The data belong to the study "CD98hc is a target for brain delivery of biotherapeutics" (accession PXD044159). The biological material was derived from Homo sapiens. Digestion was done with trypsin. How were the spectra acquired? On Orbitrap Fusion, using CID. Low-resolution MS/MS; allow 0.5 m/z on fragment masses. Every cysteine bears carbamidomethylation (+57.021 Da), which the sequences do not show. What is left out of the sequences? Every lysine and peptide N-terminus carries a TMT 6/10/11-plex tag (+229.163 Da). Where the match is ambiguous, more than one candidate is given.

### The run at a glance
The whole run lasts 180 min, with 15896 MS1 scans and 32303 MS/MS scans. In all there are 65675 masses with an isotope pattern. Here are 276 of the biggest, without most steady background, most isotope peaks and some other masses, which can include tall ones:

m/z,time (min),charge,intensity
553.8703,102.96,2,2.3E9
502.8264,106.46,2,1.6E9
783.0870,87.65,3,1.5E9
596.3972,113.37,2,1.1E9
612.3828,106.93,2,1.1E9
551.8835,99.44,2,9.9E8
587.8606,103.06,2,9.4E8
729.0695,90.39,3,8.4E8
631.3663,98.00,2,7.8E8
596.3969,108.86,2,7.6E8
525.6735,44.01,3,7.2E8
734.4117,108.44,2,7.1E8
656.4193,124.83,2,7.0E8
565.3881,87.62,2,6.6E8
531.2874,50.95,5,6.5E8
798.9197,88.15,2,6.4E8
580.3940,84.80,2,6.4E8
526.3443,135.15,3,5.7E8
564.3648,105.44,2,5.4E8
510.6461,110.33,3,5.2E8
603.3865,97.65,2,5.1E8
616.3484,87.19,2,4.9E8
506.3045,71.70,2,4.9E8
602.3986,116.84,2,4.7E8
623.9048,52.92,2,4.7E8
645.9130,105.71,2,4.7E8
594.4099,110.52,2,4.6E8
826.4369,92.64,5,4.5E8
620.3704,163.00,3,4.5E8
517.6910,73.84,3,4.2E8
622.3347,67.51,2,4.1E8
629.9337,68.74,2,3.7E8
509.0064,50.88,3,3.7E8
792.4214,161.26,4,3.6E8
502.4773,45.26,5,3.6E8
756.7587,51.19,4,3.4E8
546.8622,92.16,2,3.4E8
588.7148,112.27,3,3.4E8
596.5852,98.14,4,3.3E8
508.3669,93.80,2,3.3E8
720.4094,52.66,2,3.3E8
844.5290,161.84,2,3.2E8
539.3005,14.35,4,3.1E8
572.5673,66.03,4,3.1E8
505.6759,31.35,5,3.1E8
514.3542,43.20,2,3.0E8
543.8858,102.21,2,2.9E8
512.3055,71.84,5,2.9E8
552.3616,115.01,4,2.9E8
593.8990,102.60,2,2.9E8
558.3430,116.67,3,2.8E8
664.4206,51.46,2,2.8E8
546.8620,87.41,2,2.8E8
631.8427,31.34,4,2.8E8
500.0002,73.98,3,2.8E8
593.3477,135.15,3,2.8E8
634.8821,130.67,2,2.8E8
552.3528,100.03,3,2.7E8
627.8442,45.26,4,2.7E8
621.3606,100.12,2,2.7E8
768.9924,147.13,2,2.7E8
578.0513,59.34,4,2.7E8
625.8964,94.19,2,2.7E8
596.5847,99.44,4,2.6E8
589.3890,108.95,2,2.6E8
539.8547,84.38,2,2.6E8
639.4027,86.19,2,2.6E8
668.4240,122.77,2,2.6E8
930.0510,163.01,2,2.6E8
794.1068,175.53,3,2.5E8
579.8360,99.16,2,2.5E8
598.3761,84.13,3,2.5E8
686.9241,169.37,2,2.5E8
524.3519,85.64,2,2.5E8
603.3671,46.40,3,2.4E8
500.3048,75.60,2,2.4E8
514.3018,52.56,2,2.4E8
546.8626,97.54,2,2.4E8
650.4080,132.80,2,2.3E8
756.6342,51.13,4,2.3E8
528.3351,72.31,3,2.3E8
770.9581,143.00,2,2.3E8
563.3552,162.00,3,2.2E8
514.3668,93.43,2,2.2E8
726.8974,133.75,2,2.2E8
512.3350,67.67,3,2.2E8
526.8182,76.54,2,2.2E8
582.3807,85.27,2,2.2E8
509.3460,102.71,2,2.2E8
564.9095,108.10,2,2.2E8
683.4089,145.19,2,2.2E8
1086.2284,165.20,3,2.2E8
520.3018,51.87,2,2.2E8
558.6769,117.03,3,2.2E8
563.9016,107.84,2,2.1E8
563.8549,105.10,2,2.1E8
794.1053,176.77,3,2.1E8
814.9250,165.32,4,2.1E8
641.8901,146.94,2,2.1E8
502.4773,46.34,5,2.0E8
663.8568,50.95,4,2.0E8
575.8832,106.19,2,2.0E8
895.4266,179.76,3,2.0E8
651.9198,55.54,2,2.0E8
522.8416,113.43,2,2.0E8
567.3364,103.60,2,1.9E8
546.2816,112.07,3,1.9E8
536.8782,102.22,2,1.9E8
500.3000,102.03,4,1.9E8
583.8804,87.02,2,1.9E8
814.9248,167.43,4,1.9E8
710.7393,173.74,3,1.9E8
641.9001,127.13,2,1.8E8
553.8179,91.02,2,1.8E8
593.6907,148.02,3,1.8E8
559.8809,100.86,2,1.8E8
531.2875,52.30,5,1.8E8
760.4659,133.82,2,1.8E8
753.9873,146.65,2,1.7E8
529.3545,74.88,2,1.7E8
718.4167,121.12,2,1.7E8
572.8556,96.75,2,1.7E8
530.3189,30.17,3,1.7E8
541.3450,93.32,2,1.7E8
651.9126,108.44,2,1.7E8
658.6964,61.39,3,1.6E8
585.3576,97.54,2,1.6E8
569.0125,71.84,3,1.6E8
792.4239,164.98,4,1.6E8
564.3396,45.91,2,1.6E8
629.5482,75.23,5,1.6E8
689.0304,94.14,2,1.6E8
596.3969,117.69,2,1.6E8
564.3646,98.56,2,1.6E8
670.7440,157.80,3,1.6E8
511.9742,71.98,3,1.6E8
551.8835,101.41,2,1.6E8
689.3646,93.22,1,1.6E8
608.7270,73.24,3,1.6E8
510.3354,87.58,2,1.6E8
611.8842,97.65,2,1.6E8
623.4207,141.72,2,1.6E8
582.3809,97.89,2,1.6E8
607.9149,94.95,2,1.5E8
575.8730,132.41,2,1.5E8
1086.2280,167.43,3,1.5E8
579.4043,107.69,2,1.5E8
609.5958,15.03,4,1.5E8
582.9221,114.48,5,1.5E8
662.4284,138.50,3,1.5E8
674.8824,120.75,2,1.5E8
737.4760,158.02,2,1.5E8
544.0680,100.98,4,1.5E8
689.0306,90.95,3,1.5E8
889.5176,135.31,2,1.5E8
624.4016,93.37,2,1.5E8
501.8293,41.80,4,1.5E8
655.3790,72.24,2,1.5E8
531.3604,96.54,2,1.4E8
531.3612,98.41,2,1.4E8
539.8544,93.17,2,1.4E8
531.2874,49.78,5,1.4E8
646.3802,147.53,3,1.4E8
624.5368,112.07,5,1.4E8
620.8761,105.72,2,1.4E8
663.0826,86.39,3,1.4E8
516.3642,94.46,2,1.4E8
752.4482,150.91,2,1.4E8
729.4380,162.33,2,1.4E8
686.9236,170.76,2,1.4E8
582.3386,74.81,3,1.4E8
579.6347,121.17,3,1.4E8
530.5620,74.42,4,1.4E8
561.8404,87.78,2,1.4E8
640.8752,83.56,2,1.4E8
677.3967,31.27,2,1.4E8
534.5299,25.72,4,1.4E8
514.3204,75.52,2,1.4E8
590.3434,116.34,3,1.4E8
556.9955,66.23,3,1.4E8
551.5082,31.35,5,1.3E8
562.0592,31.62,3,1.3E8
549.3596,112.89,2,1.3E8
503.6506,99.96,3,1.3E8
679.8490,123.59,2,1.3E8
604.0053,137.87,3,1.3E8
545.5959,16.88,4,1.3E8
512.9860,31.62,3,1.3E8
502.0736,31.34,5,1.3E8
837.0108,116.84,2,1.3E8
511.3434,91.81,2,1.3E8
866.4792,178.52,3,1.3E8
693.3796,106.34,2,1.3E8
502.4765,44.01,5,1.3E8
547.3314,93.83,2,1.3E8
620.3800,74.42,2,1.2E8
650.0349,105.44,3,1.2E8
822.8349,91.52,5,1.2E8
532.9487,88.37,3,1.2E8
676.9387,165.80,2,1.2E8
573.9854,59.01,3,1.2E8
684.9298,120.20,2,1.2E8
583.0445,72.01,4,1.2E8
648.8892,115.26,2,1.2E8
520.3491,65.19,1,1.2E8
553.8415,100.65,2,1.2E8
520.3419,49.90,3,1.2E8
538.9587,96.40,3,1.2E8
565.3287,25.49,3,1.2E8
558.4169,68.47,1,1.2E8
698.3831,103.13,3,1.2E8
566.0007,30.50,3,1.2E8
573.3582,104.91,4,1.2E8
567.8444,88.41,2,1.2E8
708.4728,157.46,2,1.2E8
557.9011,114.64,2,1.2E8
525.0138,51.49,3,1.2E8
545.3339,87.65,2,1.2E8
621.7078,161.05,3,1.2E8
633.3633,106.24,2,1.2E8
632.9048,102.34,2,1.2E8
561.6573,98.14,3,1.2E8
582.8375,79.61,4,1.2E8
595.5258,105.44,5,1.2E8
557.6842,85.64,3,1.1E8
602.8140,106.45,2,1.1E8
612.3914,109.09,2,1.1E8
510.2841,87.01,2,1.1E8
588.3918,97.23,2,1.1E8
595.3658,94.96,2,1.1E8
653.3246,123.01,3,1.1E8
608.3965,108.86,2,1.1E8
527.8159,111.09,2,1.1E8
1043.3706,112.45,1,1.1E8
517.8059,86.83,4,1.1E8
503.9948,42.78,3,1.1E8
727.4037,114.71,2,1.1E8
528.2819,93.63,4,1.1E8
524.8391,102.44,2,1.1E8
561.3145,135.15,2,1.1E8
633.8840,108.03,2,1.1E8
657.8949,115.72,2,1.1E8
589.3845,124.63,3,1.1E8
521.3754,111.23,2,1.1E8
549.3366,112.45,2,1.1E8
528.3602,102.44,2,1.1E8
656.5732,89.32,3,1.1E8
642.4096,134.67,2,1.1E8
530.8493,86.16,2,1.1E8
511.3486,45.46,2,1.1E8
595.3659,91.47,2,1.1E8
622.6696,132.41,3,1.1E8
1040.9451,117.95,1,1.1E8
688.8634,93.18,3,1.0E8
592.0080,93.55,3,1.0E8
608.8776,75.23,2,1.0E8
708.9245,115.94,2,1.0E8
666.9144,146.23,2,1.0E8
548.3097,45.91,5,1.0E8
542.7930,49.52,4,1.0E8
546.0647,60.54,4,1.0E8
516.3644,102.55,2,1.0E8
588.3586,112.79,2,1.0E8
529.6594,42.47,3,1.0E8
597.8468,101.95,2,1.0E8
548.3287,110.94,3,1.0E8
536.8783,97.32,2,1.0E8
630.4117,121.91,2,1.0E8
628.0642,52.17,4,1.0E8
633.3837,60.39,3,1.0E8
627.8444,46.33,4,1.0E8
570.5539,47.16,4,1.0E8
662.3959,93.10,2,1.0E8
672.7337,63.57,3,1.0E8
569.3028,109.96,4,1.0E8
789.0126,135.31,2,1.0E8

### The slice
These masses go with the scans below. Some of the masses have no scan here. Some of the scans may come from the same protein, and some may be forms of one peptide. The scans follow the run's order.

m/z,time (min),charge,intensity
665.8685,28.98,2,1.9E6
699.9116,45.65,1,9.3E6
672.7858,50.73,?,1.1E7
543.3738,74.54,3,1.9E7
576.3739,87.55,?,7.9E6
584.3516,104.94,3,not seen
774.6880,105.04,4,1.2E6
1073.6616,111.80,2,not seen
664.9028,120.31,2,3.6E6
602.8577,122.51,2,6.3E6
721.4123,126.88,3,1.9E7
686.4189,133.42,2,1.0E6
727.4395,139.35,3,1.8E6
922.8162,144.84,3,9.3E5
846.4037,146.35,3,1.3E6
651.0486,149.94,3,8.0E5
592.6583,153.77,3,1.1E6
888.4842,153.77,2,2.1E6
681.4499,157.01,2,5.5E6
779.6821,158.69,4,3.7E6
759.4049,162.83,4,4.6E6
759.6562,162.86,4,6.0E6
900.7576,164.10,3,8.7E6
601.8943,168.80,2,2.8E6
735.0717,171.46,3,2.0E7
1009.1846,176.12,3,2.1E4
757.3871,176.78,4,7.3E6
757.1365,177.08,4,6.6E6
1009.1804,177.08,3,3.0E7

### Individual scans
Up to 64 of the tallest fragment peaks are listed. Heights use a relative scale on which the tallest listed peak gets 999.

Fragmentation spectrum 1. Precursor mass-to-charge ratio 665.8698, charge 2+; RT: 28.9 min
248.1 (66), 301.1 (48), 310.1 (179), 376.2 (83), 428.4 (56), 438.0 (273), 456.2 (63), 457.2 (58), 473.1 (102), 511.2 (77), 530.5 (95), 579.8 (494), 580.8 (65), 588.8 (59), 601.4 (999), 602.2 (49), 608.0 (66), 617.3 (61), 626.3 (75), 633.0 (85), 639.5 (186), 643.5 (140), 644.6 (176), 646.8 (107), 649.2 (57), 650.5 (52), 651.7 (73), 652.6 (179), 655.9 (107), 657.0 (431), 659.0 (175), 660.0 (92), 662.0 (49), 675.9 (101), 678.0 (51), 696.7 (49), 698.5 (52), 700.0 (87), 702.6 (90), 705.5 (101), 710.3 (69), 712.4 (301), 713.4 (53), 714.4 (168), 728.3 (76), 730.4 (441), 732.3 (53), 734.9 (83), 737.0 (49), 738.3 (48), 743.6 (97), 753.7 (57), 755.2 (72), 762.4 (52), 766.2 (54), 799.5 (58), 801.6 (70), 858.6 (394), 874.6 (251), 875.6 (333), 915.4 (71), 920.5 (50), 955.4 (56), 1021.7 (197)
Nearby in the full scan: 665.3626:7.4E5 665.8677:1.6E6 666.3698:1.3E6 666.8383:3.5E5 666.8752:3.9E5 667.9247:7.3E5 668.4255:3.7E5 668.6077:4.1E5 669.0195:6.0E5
Proposed peptide: no confident match

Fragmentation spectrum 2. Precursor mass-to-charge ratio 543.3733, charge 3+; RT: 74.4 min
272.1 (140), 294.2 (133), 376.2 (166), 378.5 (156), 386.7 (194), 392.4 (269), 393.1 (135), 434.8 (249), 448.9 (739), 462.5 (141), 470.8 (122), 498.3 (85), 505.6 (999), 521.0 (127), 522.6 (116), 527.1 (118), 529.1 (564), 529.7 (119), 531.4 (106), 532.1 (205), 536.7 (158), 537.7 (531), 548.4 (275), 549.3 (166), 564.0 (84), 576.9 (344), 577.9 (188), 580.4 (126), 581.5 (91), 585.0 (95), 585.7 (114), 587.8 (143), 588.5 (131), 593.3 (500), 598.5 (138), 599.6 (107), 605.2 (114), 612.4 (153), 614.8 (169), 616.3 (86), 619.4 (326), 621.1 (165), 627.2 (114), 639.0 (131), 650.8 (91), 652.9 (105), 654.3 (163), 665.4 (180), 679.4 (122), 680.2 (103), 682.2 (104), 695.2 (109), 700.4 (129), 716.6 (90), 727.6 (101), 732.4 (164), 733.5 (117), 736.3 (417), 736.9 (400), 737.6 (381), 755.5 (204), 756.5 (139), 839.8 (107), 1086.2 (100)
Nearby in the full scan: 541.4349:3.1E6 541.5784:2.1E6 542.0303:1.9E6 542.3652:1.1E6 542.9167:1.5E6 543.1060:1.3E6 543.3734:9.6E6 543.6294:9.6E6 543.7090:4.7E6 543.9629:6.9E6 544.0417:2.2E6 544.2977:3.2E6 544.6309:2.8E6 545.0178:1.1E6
Proposed peptide: KPVIIAATK
Estimated confidence: 80%
Competing matches: anything else 20%
Ion assignments:
y1	376.2
y3	548.4
y4	619.4
y5	732.4
b1(2+)	294.2
b3(2+)	392.4
b4(2+)	448.9
b5(2+)	505.6
b7(2+)	576.9
b8(2+)	627.2
y3-NH3	531.4
a3	755.5
precursor-H2O(3+)	537.7

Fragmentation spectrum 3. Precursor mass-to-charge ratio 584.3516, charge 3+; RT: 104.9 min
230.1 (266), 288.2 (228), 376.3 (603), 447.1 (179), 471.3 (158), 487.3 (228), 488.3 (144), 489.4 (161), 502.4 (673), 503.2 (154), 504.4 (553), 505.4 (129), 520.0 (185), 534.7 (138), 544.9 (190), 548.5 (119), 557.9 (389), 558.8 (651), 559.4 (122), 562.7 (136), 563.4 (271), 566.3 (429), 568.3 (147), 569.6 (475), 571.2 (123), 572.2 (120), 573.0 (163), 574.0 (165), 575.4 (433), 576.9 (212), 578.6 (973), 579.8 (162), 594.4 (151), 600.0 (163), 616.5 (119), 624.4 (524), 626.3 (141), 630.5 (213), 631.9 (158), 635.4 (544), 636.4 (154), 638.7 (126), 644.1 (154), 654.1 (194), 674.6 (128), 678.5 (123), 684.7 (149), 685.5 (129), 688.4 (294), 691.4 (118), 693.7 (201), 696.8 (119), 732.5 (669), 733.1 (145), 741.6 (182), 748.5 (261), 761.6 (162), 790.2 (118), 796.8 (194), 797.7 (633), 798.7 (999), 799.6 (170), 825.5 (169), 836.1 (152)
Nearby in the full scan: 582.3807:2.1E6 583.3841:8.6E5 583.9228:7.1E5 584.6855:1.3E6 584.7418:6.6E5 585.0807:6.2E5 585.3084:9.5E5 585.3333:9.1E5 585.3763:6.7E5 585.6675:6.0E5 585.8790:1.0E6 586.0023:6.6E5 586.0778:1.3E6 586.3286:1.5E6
Proposed peptide: RQFLTQLMQK
Estimated confidence: 98%
Ion assignments:
y1	376.3
y2	504.4
y3	635.4
y4	748.5
y6(2+)	489.4
b6(2+)	502.4
b7(2+)	558.8
b8(2+)	624.4
b9(2+)	688.4
precursor-H2O(3+)	578.6
y2 iso1	505.4
y3 iso1	636.4

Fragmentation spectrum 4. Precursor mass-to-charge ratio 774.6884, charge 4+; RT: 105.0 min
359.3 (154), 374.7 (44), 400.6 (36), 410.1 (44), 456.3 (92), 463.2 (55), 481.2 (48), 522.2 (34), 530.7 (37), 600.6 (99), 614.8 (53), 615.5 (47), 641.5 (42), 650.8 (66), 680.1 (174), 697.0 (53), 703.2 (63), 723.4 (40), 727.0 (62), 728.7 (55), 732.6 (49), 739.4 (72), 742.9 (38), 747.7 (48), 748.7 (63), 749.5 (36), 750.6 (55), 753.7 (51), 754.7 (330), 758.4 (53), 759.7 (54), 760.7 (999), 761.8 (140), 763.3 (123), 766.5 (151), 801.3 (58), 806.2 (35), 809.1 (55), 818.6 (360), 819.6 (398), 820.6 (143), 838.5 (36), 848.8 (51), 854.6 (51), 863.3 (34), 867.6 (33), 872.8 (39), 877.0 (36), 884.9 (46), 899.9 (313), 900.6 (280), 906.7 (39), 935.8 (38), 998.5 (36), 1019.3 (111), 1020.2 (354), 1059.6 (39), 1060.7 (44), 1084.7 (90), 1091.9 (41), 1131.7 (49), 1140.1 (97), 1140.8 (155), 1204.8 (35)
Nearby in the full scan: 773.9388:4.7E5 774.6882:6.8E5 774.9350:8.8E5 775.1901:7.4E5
Proposed peptide: LLPPPAPGSPAAPAAVSPAAGQPRPPAPASR
Estimated confidence: 85%
Competing matches: anything else 15%
Ion assignments:
y12	1204.8
y19(2+)	899.9
y22(2+)	1019.3
y22(3+)	680.1
y25(2+)	1140.1
b2	456.3
b5	747.7
b6	818.6
b15-H2O(2+)	760.7

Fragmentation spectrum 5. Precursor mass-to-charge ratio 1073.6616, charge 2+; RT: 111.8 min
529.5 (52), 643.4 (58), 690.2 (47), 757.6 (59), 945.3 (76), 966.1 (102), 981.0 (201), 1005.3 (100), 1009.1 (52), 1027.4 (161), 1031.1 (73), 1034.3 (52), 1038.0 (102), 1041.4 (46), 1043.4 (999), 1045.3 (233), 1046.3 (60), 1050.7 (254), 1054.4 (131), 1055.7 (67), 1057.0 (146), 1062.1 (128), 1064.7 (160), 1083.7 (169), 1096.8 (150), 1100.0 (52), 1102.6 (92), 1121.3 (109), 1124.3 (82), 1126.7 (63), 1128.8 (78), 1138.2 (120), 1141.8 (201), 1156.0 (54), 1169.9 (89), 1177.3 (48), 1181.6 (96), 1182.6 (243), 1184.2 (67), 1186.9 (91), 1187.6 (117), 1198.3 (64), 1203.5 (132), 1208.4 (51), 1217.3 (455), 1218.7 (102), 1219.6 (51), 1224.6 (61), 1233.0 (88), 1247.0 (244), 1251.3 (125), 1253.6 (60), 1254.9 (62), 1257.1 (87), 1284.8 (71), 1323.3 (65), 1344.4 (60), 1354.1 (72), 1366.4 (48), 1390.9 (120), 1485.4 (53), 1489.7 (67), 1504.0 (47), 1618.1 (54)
Proposed peptide: SLVNLGGSKSISISVAR
Estimated confidence: 90%
Ion assignments:
y12	1390.9
y13	1504.0
y14	1618.1
b3	529.5
b4	643.4
precursor-H2O(2+)	1064.7

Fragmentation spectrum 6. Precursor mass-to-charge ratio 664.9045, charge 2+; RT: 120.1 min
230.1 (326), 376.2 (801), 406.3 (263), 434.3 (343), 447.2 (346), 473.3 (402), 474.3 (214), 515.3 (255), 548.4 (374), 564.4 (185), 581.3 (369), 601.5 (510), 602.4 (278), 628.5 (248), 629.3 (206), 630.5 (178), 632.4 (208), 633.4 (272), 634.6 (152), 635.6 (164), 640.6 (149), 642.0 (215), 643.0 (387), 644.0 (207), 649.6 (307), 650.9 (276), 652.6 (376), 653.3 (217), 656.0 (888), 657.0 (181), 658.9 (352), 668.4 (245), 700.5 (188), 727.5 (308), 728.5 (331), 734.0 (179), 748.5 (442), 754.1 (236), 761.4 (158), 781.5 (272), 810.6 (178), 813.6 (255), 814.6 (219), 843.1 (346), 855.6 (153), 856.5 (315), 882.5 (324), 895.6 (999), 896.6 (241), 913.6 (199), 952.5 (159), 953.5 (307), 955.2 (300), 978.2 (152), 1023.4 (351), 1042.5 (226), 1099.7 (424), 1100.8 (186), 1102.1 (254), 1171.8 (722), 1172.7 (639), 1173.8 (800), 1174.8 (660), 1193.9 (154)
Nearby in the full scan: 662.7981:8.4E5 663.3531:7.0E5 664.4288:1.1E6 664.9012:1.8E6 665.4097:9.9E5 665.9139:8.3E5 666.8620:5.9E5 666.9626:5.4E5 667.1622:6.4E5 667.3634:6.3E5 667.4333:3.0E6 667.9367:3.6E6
Proposed peptide: GFFSLTAK
Estimated confidence: 99%
Ion assignments:
y1	376.2
y2	447.2
y3	548.4
y5	748.5
y6	895.6
y7	1042.5
b2	434.3
b3	581.3
b4	668.4
b5	781.5
b6	882.5
b7	953.5
a2	406.3
precursor-H2O(2+)	656.0
y6 iso1	896.6

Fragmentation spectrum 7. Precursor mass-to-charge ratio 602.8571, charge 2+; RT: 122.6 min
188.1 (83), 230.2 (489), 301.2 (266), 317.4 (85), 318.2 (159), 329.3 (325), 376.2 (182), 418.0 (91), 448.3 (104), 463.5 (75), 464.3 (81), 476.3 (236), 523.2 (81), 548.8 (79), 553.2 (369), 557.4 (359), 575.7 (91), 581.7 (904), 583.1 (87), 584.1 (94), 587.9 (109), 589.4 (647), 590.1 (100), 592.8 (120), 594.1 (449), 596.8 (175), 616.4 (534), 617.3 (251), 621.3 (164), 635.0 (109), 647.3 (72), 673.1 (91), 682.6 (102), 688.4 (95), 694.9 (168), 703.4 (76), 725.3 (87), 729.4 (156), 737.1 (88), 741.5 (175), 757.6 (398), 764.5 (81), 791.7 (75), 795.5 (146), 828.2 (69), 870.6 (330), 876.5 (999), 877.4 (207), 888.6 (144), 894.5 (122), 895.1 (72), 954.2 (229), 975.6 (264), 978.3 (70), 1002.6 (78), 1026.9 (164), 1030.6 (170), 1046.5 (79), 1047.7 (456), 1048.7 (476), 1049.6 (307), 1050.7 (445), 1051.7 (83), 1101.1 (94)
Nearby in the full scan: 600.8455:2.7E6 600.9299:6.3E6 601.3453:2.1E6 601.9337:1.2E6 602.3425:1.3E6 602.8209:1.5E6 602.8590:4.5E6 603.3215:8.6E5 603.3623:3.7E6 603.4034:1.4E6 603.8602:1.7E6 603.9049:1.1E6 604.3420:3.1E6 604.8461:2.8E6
Proposed peptide: VFLPALCR
Estimated confidence: 99%
Ion assignments:
y5	616.4
y6	729.4
y7	876.5
b1	329.3
b2	476.3
b3	589.4
b5	757.6
b6	870.6
b7	1030.6
y2-NH3	318.2
a7	1002.6
y3 or a2	448.3
precursor-H2O(2+)	594.1
y5 iso1	617.3
y7 iso1	877.4

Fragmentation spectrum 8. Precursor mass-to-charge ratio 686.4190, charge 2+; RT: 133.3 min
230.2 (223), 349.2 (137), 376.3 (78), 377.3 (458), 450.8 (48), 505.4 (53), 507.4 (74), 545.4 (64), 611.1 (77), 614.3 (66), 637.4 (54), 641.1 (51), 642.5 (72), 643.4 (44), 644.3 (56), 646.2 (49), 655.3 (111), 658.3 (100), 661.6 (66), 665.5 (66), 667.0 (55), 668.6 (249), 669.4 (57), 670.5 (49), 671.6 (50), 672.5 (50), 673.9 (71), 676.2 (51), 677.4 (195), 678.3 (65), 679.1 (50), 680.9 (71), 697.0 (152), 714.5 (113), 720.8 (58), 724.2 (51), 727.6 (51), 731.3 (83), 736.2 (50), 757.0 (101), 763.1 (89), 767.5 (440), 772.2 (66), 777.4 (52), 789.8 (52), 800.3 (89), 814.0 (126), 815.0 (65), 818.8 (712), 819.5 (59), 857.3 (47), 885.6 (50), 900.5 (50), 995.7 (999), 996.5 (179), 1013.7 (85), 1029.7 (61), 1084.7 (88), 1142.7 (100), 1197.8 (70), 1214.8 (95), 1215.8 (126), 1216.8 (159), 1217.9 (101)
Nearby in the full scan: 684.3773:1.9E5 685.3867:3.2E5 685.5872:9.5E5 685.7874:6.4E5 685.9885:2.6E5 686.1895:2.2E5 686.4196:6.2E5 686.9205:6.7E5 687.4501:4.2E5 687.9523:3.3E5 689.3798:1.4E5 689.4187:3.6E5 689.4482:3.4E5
Proposed peptide: FPAIQNLALR
Estimated confidence: 99%
Ion assignments:
y6	714.5
y9	995.7
b1	377.3
b3	545.4
b6	900.5
b7	1013.7
b8	1084.7
b9	1197.8
a1	349.2
precursor-H2O(2+)	677.4
y9 iso1	996.5

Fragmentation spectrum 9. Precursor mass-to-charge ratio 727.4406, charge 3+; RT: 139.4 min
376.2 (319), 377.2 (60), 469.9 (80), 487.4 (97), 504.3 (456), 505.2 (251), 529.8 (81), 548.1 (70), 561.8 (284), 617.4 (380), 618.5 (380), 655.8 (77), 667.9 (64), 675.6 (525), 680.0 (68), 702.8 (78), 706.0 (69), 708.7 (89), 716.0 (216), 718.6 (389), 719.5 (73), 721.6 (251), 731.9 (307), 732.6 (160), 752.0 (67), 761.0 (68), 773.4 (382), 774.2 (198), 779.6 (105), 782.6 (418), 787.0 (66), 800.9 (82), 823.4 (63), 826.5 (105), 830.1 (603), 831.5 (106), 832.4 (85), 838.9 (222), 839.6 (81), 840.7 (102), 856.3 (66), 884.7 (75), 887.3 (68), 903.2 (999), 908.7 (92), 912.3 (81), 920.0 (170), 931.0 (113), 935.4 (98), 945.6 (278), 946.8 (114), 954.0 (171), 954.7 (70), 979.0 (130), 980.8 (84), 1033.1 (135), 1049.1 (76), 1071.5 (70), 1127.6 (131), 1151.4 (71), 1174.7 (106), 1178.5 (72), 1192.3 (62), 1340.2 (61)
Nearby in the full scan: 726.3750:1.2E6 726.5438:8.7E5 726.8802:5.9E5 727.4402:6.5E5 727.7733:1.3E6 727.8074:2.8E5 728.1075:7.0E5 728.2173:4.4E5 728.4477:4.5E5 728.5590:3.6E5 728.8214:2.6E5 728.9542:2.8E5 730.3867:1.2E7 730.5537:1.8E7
Proposed peptide: AVQHCLALLNLTLQK
Estimated confidence: 99%
Ion assignments:
y1	376.2
y2	504.3
y3	617.4
y4	718.6
y5	831.5
y6	945.6
y7(2+)	529.8
b6(2+)	469.9
b8(2+)	561.8
b9(2+)	618.5
b10(2+)	675.6
b11(2+)	731.9
b12(2+)	782.6
b13(2+)	838.9
b14(2+)	903.2
y2-NH3	487.4
b12-H2O(2+)	773.4
b13-H2O(2+)	830.1
precursor-H2O(3+)	721.6
y1 iso1	377.2
y4 iso1	719.5
y6 iso1	946.8

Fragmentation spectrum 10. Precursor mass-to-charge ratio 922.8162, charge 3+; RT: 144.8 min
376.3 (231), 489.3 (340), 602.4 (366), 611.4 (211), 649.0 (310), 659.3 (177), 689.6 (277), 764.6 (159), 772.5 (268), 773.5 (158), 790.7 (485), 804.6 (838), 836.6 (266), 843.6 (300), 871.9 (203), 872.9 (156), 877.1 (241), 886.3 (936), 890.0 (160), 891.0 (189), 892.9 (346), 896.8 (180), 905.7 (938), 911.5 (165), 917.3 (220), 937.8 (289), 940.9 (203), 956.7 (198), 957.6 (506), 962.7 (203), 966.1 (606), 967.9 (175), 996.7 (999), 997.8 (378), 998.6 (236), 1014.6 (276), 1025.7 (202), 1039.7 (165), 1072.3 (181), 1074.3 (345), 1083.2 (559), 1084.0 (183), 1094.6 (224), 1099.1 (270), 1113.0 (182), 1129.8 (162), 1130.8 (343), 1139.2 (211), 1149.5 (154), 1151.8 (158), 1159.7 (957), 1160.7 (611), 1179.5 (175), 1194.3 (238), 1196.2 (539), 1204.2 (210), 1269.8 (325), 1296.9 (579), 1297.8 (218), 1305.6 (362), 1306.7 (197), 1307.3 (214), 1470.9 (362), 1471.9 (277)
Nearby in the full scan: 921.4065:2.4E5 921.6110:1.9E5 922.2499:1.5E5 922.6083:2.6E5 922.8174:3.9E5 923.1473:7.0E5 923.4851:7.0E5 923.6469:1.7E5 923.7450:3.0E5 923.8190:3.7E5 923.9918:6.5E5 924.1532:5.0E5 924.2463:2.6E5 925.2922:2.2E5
Proposed peptide: MLQGLANGPQCAHYCFSLLK
Estimated confidence: 99%
Ion assignments:
y1	376.3
y2	489.3
y4	689.6
y5	836.6
y6	996.7
y7	1159.7
y8	1296.9
y8(2+)	649.0
y10(2+)	764.6
y13(2+)	905.7
y14(2+)	962.7
b4	659.3
b5	772.5
b6	843.6
b7	957.6
b8	1014.6
b12	1470.9
b13(2+)	804.6
b14(2+)	886.3
b15(2+)	966.1
b16(2+)	1039.7
b19(2+)	1196.2
b9-NH3	1094.6
b10-H2O(2+)	611.4
b18-H2O(2+)	1130.8
y3 or b3	602.4
y12(2+) or b14-H2O(2+)	877.1
y17(2+) or b17(2+)	1083.2
b5 iso1	773.5
y6 iso1	997.8
y7 iso1	1160.7
y8 iso1	1297.8
b12 iso1	1471.9

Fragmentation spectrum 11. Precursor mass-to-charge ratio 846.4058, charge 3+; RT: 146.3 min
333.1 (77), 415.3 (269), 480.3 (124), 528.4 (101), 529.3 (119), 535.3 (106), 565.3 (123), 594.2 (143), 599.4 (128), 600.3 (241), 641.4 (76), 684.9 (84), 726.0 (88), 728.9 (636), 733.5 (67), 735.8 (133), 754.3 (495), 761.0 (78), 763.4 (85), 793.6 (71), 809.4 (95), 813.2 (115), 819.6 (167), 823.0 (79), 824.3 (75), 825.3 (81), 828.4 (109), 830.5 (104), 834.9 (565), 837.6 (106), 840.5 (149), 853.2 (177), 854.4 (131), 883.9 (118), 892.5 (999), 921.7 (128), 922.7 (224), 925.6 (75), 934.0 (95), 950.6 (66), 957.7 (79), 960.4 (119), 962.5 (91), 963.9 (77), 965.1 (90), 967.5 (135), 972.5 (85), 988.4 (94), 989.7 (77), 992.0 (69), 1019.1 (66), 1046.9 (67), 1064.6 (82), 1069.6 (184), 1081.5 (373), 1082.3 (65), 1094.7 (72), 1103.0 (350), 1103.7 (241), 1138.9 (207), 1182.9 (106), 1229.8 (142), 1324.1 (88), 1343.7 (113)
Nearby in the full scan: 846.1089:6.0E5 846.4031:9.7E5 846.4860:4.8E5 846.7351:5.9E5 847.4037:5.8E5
Proposed peptide: STM(+15.99)PFLFCNINNVCNFASR
Estimated confidence: 90%
Competing matches: STMP(+15.99)FLFCNINNVCNFASR 10%
The doubt is over which residue is modified.
Ion assignments for the first candidate:
y3	333.1
y4	480.3
y5	594.2
y6	754.3
y7	853.2
y8	967.5
y9	1081.5
b3	565.3
b5	809.4
b6	922.7
b7	1069.6
b8	1229.8
b9	1343.7
b10(2+)	728.9
b13(2+)	892.5
b14(2+)	972.5
b16(2+)	1103.0
b17(2+)	1138.9
y12-H2O(2+)	726.0
precursor-H2O(3+)	840.5
y9 iso1	1082.3

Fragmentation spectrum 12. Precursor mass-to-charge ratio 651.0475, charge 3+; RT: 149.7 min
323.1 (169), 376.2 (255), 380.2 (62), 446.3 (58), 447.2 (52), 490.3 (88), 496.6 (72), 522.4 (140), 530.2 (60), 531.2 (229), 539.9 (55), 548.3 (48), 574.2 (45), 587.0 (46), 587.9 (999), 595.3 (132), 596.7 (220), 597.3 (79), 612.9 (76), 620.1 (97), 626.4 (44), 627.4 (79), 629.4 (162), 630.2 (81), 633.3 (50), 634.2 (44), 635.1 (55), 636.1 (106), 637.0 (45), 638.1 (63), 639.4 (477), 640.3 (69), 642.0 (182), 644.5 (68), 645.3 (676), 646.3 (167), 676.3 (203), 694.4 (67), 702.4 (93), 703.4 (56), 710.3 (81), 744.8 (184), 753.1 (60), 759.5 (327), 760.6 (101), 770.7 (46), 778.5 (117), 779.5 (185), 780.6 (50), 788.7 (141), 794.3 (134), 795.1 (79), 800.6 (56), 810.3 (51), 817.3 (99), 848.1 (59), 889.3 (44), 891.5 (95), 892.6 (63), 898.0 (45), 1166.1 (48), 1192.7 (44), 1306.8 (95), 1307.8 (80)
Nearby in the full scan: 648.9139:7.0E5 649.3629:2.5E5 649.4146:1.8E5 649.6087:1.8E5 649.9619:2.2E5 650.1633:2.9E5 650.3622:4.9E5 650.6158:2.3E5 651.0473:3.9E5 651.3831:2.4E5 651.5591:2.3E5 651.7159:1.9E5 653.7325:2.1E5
Proposed peptide: SFSNIISTLNPTAK
Estimated confidence: 99%
Ion assignments:
y1	376.2
y3	548.3
y4(2+)	323.1
y5	759.5
y5(2+)	380.2
y12(2+)	744.8
b5	778.5
b6	891.5
b9	1192.7
b9(2+)	596.7
b10	1306.8
b11(2+)	702.4
b12(2+)	753.1
b13(2+)	788.7
y4-H2O	627.4
b13-H2O(2+)	779.5
y5 iso1	760.6
b6 iso1	892.6
b10 iso1	1307.8

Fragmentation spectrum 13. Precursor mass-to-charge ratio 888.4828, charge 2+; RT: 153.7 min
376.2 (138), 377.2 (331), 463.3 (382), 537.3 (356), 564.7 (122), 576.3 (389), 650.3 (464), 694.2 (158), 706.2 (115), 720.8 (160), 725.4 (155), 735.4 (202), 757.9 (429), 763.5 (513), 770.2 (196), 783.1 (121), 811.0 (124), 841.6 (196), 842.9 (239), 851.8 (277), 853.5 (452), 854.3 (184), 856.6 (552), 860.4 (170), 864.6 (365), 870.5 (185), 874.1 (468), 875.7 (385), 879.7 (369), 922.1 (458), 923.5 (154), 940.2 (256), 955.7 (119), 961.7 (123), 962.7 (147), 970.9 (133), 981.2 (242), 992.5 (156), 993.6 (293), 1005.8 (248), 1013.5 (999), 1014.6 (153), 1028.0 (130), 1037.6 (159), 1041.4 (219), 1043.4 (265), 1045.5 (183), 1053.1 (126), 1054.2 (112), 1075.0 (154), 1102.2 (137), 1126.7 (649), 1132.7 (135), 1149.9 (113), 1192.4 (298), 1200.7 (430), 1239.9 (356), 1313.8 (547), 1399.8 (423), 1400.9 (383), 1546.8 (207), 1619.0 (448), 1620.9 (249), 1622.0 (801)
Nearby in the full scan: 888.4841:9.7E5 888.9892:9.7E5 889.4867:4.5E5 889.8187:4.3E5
Proposed peptide: FCLICNYLSK
Estimated confidence: 99%
Ion assignments:
y1	376.2
y2	463.3
y3	576.3
y5	853.5
y6	1013.5
y7	1126.7
y8	1239.9
y9	1399.8
b1	377.2
b2	537.3
b3	650.3
b4	763.5
b5	923.5
b6	1037.6
b7	1200.7
b8	1313.8
a4	735.4
precursor-H2O(2+)	879.7
y6 iso1	1014.6
y9 iso1	1400.9

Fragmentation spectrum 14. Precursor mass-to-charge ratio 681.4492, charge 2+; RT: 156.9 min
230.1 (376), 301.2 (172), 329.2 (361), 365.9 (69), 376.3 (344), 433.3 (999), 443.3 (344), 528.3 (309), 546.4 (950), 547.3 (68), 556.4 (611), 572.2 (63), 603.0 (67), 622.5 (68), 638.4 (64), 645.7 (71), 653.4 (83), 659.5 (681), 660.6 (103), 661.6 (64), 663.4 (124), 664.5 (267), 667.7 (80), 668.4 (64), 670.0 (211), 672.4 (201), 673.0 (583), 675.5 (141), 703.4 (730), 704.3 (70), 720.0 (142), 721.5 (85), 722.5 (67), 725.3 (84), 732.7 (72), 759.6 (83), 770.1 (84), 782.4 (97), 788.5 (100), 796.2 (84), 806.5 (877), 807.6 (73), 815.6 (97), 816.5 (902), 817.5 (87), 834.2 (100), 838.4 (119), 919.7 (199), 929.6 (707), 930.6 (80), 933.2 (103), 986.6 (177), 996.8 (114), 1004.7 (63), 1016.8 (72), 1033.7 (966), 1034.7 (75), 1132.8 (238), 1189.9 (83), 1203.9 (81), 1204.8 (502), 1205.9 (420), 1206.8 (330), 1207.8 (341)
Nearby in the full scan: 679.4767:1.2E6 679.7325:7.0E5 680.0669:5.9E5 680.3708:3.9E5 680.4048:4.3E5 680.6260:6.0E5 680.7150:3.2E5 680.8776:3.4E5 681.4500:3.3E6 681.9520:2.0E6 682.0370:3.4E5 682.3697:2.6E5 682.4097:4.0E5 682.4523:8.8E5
Proposed peptide: VNLFILGK
Estimated confidence: 99%
Ion assignments:
y1	376.3
y2	433.3
y3	546.4
y4	659.5
y5	806.5
y6	919.7
y7	1033.7
b1	329.2
b2	443.3
b3	556.4
b4	703.4
b5	816.5
b6	929.6
b7	986.6
y7-NH3	1016.8
a1	301.2
a3 or y3-H2O	528.3
a5 or y5-H2O	788.5
precursor-H2O(2+)	672.4
y3 iso1	547.3
y4 iso1	660.6
b4 iso1	704.3
y5 iso1	807.6
b5 iso1	817.5
b6 iso1	930.6
y7 iso1	1034.7

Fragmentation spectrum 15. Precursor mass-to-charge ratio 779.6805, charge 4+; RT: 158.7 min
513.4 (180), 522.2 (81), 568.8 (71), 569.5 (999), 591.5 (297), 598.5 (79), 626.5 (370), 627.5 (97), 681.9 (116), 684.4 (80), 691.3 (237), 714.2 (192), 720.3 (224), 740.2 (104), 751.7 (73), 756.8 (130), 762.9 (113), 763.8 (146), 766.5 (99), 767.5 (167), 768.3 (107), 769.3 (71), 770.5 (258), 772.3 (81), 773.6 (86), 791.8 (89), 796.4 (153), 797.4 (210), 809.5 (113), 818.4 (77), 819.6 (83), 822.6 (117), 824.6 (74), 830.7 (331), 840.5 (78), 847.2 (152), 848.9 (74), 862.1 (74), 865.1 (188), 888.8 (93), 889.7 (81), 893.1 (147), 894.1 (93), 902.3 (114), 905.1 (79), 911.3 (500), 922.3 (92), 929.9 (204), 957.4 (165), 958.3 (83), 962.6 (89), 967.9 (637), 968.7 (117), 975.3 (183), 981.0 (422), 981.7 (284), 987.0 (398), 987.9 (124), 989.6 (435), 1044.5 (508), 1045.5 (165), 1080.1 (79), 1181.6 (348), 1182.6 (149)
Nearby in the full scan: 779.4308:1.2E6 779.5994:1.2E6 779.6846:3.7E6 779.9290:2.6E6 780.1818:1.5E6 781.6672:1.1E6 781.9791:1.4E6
Proposed peptide: VLALPGKPPFLTQLHSCFQTMDR selected as M+1
Estimated confidence: 75%
Competing matches: VLALPGKPPFLTQ(+0.98)LHSCFQTMDR 10%
Deamidation and a 13C precursor both add about 1 Da.
Ion assignments for the first candidate:
y4	522.2
y6	797.4
y7	957.4
y8	1044.5
y9	1181.6
y9(2+)	591.5
y16(2+)	989.6
y19(3+)	830.7
b3	513.4
b4	626.5
b7(2+)	569.5
b10(2+)	740.2
b12(2+)	847.2
b13(2+)	911.3
b14(2+)	967.9
b16(2+)	1080.1
b13-H2O(2+)	902.3
a4	598.5
b4 iso1	627.5
y7 iso1	958.3
y8 iso1	1045.5
y9 iso1	1182.6

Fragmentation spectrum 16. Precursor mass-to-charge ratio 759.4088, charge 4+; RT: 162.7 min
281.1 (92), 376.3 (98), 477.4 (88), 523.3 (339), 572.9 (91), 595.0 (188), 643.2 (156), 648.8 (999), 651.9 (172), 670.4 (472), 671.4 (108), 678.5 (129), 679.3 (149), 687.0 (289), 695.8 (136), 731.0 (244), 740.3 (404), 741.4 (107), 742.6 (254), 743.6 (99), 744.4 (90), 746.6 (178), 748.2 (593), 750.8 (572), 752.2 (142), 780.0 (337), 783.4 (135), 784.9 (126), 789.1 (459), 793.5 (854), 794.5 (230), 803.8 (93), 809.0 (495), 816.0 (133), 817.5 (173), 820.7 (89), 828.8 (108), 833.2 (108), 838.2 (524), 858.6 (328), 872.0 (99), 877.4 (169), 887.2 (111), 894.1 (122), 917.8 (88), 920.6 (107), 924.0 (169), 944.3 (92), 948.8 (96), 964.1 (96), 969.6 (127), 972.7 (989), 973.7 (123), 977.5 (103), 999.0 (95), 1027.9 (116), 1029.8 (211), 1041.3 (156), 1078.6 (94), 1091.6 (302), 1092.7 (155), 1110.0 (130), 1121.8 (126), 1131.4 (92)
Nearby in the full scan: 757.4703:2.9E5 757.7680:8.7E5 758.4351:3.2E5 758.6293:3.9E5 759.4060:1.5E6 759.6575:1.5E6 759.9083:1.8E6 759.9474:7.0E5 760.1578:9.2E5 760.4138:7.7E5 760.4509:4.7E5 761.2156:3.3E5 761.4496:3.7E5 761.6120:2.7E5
Proposed peptide: AYTIDPSNPMVLNHLANHFFFK
Estimated confidence: 99%
Ion assignments:
y1	376.3
y2	523.3
y3	670.4
y4	817.5
y11(2+)	809.0
y12(2+)	858.6
y12(3+)	572.9
y13(2+)	924.0
y14(2+)	972.7
y14(3+)	648.8
y15(2+)	1029.8
y17(2+)	1121.8
y17(3+)	748.2
b4	678.5
b5	793.5
b7	977.5
b8	1091.6
b15(2+)	948.8
b17(2+)	1041.3
b18(3+)	740.3
b19(3+)	789.1
b20(3+)	838.2
y3 iso1	671.4
b5 iso1	794.5
b8 iso1	1092.7

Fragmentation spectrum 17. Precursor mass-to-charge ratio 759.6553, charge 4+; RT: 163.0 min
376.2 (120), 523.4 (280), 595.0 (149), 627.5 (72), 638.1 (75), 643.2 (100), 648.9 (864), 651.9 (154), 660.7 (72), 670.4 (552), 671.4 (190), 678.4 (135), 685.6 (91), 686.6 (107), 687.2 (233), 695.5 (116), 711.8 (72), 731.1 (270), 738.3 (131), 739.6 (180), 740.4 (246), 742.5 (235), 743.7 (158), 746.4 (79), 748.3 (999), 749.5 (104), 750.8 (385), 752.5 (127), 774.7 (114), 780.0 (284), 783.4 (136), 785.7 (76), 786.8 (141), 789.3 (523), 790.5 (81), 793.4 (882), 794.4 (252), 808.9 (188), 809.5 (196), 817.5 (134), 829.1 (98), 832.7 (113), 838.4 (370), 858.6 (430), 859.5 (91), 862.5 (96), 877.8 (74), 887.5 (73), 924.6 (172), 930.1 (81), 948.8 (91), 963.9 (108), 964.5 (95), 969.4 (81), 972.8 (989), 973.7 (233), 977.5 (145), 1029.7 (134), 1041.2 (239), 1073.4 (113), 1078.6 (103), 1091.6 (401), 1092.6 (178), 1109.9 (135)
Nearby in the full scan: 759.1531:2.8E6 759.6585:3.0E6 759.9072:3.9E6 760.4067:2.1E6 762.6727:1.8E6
Proposed peptide: AYTIDPSNPMVLNHLANHFFFK selected as M+1
Estimated confidence: 70%
Competing matches: AYTIDPSN(+0.98)PMVLNHLANHFFFK 5%; anything else 25%
Ion assignments for the first candidate:
y1	376.2
y2	523.4
y3	670.4
y4	817.5
y9(2+)	695.5
y11(2+)	808.9
y12(2+)	858.6
y14(2+)	972.8
y14(3+)	648.9
y15(2+)	1029.7
y16(2+)	1073.4
y17(3+)	748.3
b4	678.4
b5	793.4
b7	977.5
b8	1091.6
b15(2+)	948.8
b17(2+)	1041.2
b18(2+)	1109.9
b19(3+)	789.3
b20(3+)	838.4
b21(3+)	887.5
y3 iso1	671.4
b5 iso1	794.4
b8 iso1	1092.6

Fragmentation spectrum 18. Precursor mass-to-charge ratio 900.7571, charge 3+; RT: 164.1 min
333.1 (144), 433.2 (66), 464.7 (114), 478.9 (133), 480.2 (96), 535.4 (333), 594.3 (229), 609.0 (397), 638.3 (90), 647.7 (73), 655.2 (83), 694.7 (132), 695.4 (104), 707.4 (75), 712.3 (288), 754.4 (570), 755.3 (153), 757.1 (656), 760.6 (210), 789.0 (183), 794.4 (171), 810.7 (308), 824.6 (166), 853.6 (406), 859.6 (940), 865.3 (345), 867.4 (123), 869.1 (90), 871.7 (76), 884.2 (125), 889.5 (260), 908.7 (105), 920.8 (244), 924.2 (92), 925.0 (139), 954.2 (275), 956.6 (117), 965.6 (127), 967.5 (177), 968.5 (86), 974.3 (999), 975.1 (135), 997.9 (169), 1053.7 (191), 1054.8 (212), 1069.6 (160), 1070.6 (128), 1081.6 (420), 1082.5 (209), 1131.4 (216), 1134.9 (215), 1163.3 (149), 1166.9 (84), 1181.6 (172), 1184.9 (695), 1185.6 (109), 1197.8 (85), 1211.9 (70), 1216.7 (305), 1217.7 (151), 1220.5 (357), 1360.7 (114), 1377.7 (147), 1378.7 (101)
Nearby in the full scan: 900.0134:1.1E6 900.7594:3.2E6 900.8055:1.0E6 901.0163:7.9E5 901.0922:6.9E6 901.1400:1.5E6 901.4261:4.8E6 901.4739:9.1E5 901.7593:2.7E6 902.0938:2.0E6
Proposed peptide: unknown

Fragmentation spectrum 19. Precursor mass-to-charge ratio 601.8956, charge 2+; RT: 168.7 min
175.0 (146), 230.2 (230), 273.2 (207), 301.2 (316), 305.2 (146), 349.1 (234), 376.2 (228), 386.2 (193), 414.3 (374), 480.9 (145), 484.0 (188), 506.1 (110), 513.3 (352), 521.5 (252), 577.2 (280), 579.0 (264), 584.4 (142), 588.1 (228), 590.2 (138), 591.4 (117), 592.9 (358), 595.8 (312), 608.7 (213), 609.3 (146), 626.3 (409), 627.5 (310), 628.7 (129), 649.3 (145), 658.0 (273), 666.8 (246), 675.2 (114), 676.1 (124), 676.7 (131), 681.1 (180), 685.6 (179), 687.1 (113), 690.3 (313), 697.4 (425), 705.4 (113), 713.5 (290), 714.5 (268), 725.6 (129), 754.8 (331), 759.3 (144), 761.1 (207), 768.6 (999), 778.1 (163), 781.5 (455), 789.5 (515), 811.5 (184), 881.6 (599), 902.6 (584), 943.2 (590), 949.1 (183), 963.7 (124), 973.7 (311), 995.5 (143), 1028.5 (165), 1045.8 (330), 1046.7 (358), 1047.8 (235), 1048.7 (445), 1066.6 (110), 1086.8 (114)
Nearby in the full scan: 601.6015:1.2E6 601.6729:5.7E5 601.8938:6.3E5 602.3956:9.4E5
Proposed peptide: AIVLAAIFR
Estimated confidence: 99%
Ion assignments:
y1	175.0
y6	690.3
y7	789.5
y8	902.6
b1	301.2
b2	414.3
b3	513.3
b4	626.3
b5	697.4
b6	768.6
b7	881.6
b8	1028.5
y2-NH3	305.2
a1	273.2
a2	386.2
precursor-H2O(2+)	592.9

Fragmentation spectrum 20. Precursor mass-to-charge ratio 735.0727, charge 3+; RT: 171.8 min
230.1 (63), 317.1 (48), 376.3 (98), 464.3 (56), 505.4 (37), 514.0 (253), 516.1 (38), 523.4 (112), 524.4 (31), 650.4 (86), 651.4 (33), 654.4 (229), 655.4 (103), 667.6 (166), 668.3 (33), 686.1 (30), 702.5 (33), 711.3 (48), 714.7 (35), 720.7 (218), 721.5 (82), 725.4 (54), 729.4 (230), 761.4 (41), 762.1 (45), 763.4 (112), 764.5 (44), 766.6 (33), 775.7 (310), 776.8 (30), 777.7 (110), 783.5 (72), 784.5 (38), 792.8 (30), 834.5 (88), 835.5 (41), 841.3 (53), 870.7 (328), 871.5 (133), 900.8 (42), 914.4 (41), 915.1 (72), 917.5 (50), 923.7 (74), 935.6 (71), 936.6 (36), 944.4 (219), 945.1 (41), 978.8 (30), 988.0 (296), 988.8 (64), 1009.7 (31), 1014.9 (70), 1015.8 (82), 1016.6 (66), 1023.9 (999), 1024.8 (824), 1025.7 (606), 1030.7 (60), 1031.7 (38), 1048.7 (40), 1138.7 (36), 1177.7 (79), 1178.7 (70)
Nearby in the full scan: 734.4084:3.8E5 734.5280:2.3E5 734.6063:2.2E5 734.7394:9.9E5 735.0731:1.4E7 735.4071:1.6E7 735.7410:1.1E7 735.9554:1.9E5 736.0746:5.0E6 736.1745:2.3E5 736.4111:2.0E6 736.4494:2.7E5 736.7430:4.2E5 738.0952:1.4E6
Proposed peptide: SFWLATIERSEMFK
Estimated confidence: 99%
Ion assignments:
y1	376.3
y2	523.4
y3	654.4
y4	783.5
y6(2+)	514.0
y10(2+)	720.7
y11(2+)	777.7
y12(2+)	870.7
y13(2+)	944.4
b1	317.1
b2	464.3
b3	650.4
b4	763.4
b5	834.5
b6	935.6
b7	1048.7
b8	1177.7
b9(2+)	667.6
b11(2+)	775.7
b13(2+)	914.4
y2-H2O	505.4
b6-H2O	917.5
b7-H2O	1030.7
precursor-H2O(3+)	729.4
y2 iso1	524.4
b3 iso1	651.4
y3 iso1	655.4
b4 iso1	764.5
y4 iso1	784.5
b5 iso1	835.5
b6 iso1	936.6
b7-H2O iso1	1031.7
b8 iso1	1178.7

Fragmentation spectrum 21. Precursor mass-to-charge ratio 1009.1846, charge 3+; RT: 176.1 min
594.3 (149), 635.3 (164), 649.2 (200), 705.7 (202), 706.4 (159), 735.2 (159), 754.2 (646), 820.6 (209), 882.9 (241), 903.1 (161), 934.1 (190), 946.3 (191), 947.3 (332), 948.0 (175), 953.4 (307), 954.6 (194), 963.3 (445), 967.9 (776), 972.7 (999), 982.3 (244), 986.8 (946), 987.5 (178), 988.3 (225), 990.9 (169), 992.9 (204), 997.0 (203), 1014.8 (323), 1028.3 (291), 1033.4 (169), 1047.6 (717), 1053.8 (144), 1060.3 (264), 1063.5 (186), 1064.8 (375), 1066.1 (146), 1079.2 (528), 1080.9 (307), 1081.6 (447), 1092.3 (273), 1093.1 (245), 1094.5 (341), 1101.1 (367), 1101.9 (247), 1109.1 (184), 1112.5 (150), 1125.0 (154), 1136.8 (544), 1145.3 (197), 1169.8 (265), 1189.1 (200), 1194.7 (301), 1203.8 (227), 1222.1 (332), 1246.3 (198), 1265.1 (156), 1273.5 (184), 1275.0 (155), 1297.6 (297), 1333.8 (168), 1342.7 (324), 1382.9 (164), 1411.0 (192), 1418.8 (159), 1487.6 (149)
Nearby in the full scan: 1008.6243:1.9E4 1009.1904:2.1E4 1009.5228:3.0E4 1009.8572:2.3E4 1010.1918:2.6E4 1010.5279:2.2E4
Relative to scan 11, the neutral mass is about 488.34 Da heavier. Recurring here: that scan's y5, y6 and y9. Shifted by that mass, divided by the ion's charge: that scan's b3 to 1053.8 (b5 here), b6 to 1411.0 (b8 here), b13(2+) to 1136.8 (b15(2+) here).
Proposed peptide: KFSTMPFLFCNINNVCNFASR
Estimated confidence: 99%
Ion assignments:
y5	594.3
y6	754.2
y9	1081.6
y10	1194.7
y12(2+)	735.2
b5	1053.8
b8	1411.0
b15(2+)	1136.8
y9-H2O	1063.5
b19(2+) or a8	1382.9

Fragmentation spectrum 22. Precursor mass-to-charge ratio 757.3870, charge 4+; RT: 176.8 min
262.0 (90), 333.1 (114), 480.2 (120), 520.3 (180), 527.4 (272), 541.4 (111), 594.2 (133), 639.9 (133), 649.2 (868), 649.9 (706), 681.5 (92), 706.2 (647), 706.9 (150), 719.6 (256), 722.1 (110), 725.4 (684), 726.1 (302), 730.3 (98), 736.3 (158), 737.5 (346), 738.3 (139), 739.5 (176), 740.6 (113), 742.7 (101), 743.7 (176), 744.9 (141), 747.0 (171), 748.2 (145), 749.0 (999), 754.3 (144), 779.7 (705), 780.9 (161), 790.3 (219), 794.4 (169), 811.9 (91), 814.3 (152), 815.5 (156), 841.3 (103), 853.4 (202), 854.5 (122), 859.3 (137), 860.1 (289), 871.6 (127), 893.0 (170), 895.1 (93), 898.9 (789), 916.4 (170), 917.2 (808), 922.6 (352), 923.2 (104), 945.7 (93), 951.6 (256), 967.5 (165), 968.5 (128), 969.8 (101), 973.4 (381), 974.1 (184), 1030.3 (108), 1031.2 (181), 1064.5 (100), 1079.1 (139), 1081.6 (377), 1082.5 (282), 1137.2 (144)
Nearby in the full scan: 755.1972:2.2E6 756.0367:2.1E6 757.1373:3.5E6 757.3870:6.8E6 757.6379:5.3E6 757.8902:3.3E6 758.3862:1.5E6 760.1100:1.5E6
Proposed peptide: KFSTMPFLFCNINNVCNFASR selected as M+1
Estimated confidence: 70%
Competing matches: KFSTMPFLFCN(+0.98)INNVCNFASR 10%; anything else 20%
Ion assignments for the first candidate:
y2	262.0
y3	333.1
y4	480.2
y5	594.2
y6	754.3
y7	853.4
y8	967.5
y9	1081.6
y9(2+)	541.4
b4	922.6
b5(2+)	527.4
b8(2+)	706.2
b9(2+)	779.7
b12(2+)	973.4
b13(2+)	1030.3
y6-H2O	736.3
y9-NH3	1064.5
y7 iso1	854.5
y8 iso1	968.5
y9 iso1	1082.5

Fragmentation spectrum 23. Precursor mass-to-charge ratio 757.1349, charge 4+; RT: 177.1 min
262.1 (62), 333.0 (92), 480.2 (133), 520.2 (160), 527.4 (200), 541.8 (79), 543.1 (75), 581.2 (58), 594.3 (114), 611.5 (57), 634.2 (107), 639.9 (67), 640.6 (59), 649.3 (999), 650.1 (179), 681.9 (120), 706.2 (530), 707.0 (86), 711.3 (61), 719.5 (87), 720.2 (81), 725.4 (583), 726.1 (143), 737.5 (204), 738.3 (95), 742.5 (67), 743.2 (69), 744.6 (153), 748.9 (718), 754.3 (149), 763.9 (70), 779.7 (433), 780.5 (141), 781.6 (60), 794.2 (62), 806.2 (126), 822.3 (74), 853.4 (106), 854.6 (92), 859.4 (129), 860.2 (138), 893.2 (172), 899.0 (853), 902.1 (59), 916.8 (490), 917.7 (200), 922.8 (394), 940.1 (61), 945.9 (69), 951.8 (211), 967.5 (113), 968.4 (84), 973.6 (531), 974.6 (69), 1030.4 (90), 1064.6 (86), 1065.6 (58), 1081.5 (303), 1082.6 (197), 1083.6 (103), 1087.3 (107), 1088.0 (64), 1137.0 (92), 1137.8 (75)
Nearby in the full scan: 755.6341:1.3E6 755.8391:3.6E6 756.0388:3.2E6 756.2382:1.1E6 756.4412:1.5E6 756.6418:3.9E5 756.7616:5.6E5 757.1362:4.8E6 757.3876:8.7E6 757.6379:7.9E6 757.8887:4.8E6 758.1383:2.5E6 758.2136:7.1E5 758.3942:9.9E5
Same neutral mass as scan 21, at another charge. Shared peaks include scan 21's b15(2+), y5, y6 and y9.
Proposed peptide: KFSTMPFLFCNINNVCNFASR
Estimated confidence: 99%
Ion assignments:
y2	262.1
y3	333.0
y4	480.2
y5	594.3
y6	754.3
y7	853.4
y8	967.5
y9	1081.5
b4	922.8
b5(2+)	527.4
b7(2+)	649.3
b8(2+)	706.2
b9(2+)	779.7
b10(2+)	859.4
b11(2+)	916.8
b13(2+)	1030.4
b14(2+)	1087.3
b15(2+)	1137.0
y8 iso1	968.4
y9 iso1	1082.6

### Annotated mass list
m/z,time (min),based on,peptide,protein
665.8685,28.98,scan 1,unassigned,-
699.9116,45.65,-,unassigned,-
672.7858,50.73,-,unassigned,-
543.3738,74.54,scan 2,KPVIIAATK (uncertain),"ARHGAP5, if the peptide is right"
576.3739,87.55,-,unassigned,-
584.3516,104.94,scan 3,RQFLTQLMQK,SF3A1
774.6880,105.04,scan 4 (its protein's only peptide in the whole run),LLPPPAPGSPAAPAAVSPAAGQPRPPAPASR,SIK3 (rests on one peptide)
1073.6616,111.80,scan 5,SLVNLGGSKSISISVAR,"KRT1 (or a close relative), a contaminant"
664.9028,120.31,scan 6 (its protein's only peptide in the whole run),GFFSLTAK,PREX2 (rests on one peptide)
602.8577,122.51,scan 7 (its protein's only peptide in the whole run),VFLPALCR,RPL7A (rests on one peptide)
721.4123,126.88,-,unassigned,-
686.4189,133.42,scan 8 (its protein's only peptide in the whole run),FPAIQNLALR,CD14 (rests on one peptide)
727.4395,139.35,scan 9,AVQHCLALLNLTLQK,NUP205
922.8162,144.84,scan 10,MLQGLANGPQCAHYCFSLLK,NUP205
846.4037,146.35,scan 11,STM(+15.99)PFLFCNINNVCNFASR (site uncertain),COL4A1
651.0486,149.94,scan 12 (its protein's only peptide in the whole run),SFSNIISTLNPTAK,QPCT (rests on one peptide)
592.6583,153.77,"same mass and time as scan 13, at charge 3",FCLICNYLSK,RFC5
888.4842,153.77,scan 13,FCLICNYLSK,RFC5
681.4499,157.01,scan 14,VNLFILGK,ARHGAP5
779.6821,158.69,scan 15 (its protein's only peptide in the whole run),VLALPGKPPFLTQLHSCFQTMDR selected as M+1 (uncertain),PRKCB (rests on one peptide)
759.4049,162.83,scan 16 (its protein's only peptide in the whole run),AYTIDPSNPMVLNHLANHFFFK,CTR9 (rests on one peptide)
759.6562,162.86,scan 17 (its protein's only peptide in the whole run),AYTIDPSNPMVLNHLANHFFFK selected as M+1 (uncertain),"CTR9, if the peptide is right (rests on one peptide)"
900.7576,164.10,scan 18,unassigned,-
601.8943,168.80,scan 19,AIVLAAIFR,DHX30
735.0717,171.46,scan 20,SFWLATIERSEMFK,COL4A1
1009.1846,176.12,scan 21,KFSTMPFLFCNINNVCNFASR,COL4A1
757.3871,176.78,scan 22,KFSTMPFLFCNINNVCNFASR selected as M+1 (uncertain),"COL4A1, if the peptide is right"
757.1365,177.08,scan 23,KFSTMPFLFCNINNVCNFASR,COL4A1
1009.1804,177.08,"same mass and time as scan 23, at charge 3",KFSTMPFLFCNINNVCNFASR,COL4A1

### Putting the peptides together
- Scans 9 and 10: 2 peptides of Nuclear pore complex protein Nup205 (NUP205, Q92621). These scans cover residues 516-535 and 845-859 of its 2012 residues.
- Scans 11, 20, 21 and 23: 3 peptides of Collagen alpha-1(IV) chain (COL4A1, P02462). These scans cover residues 1496-1516 and 1630-1643 of its 1669 residues. Scan 22 may belong here too.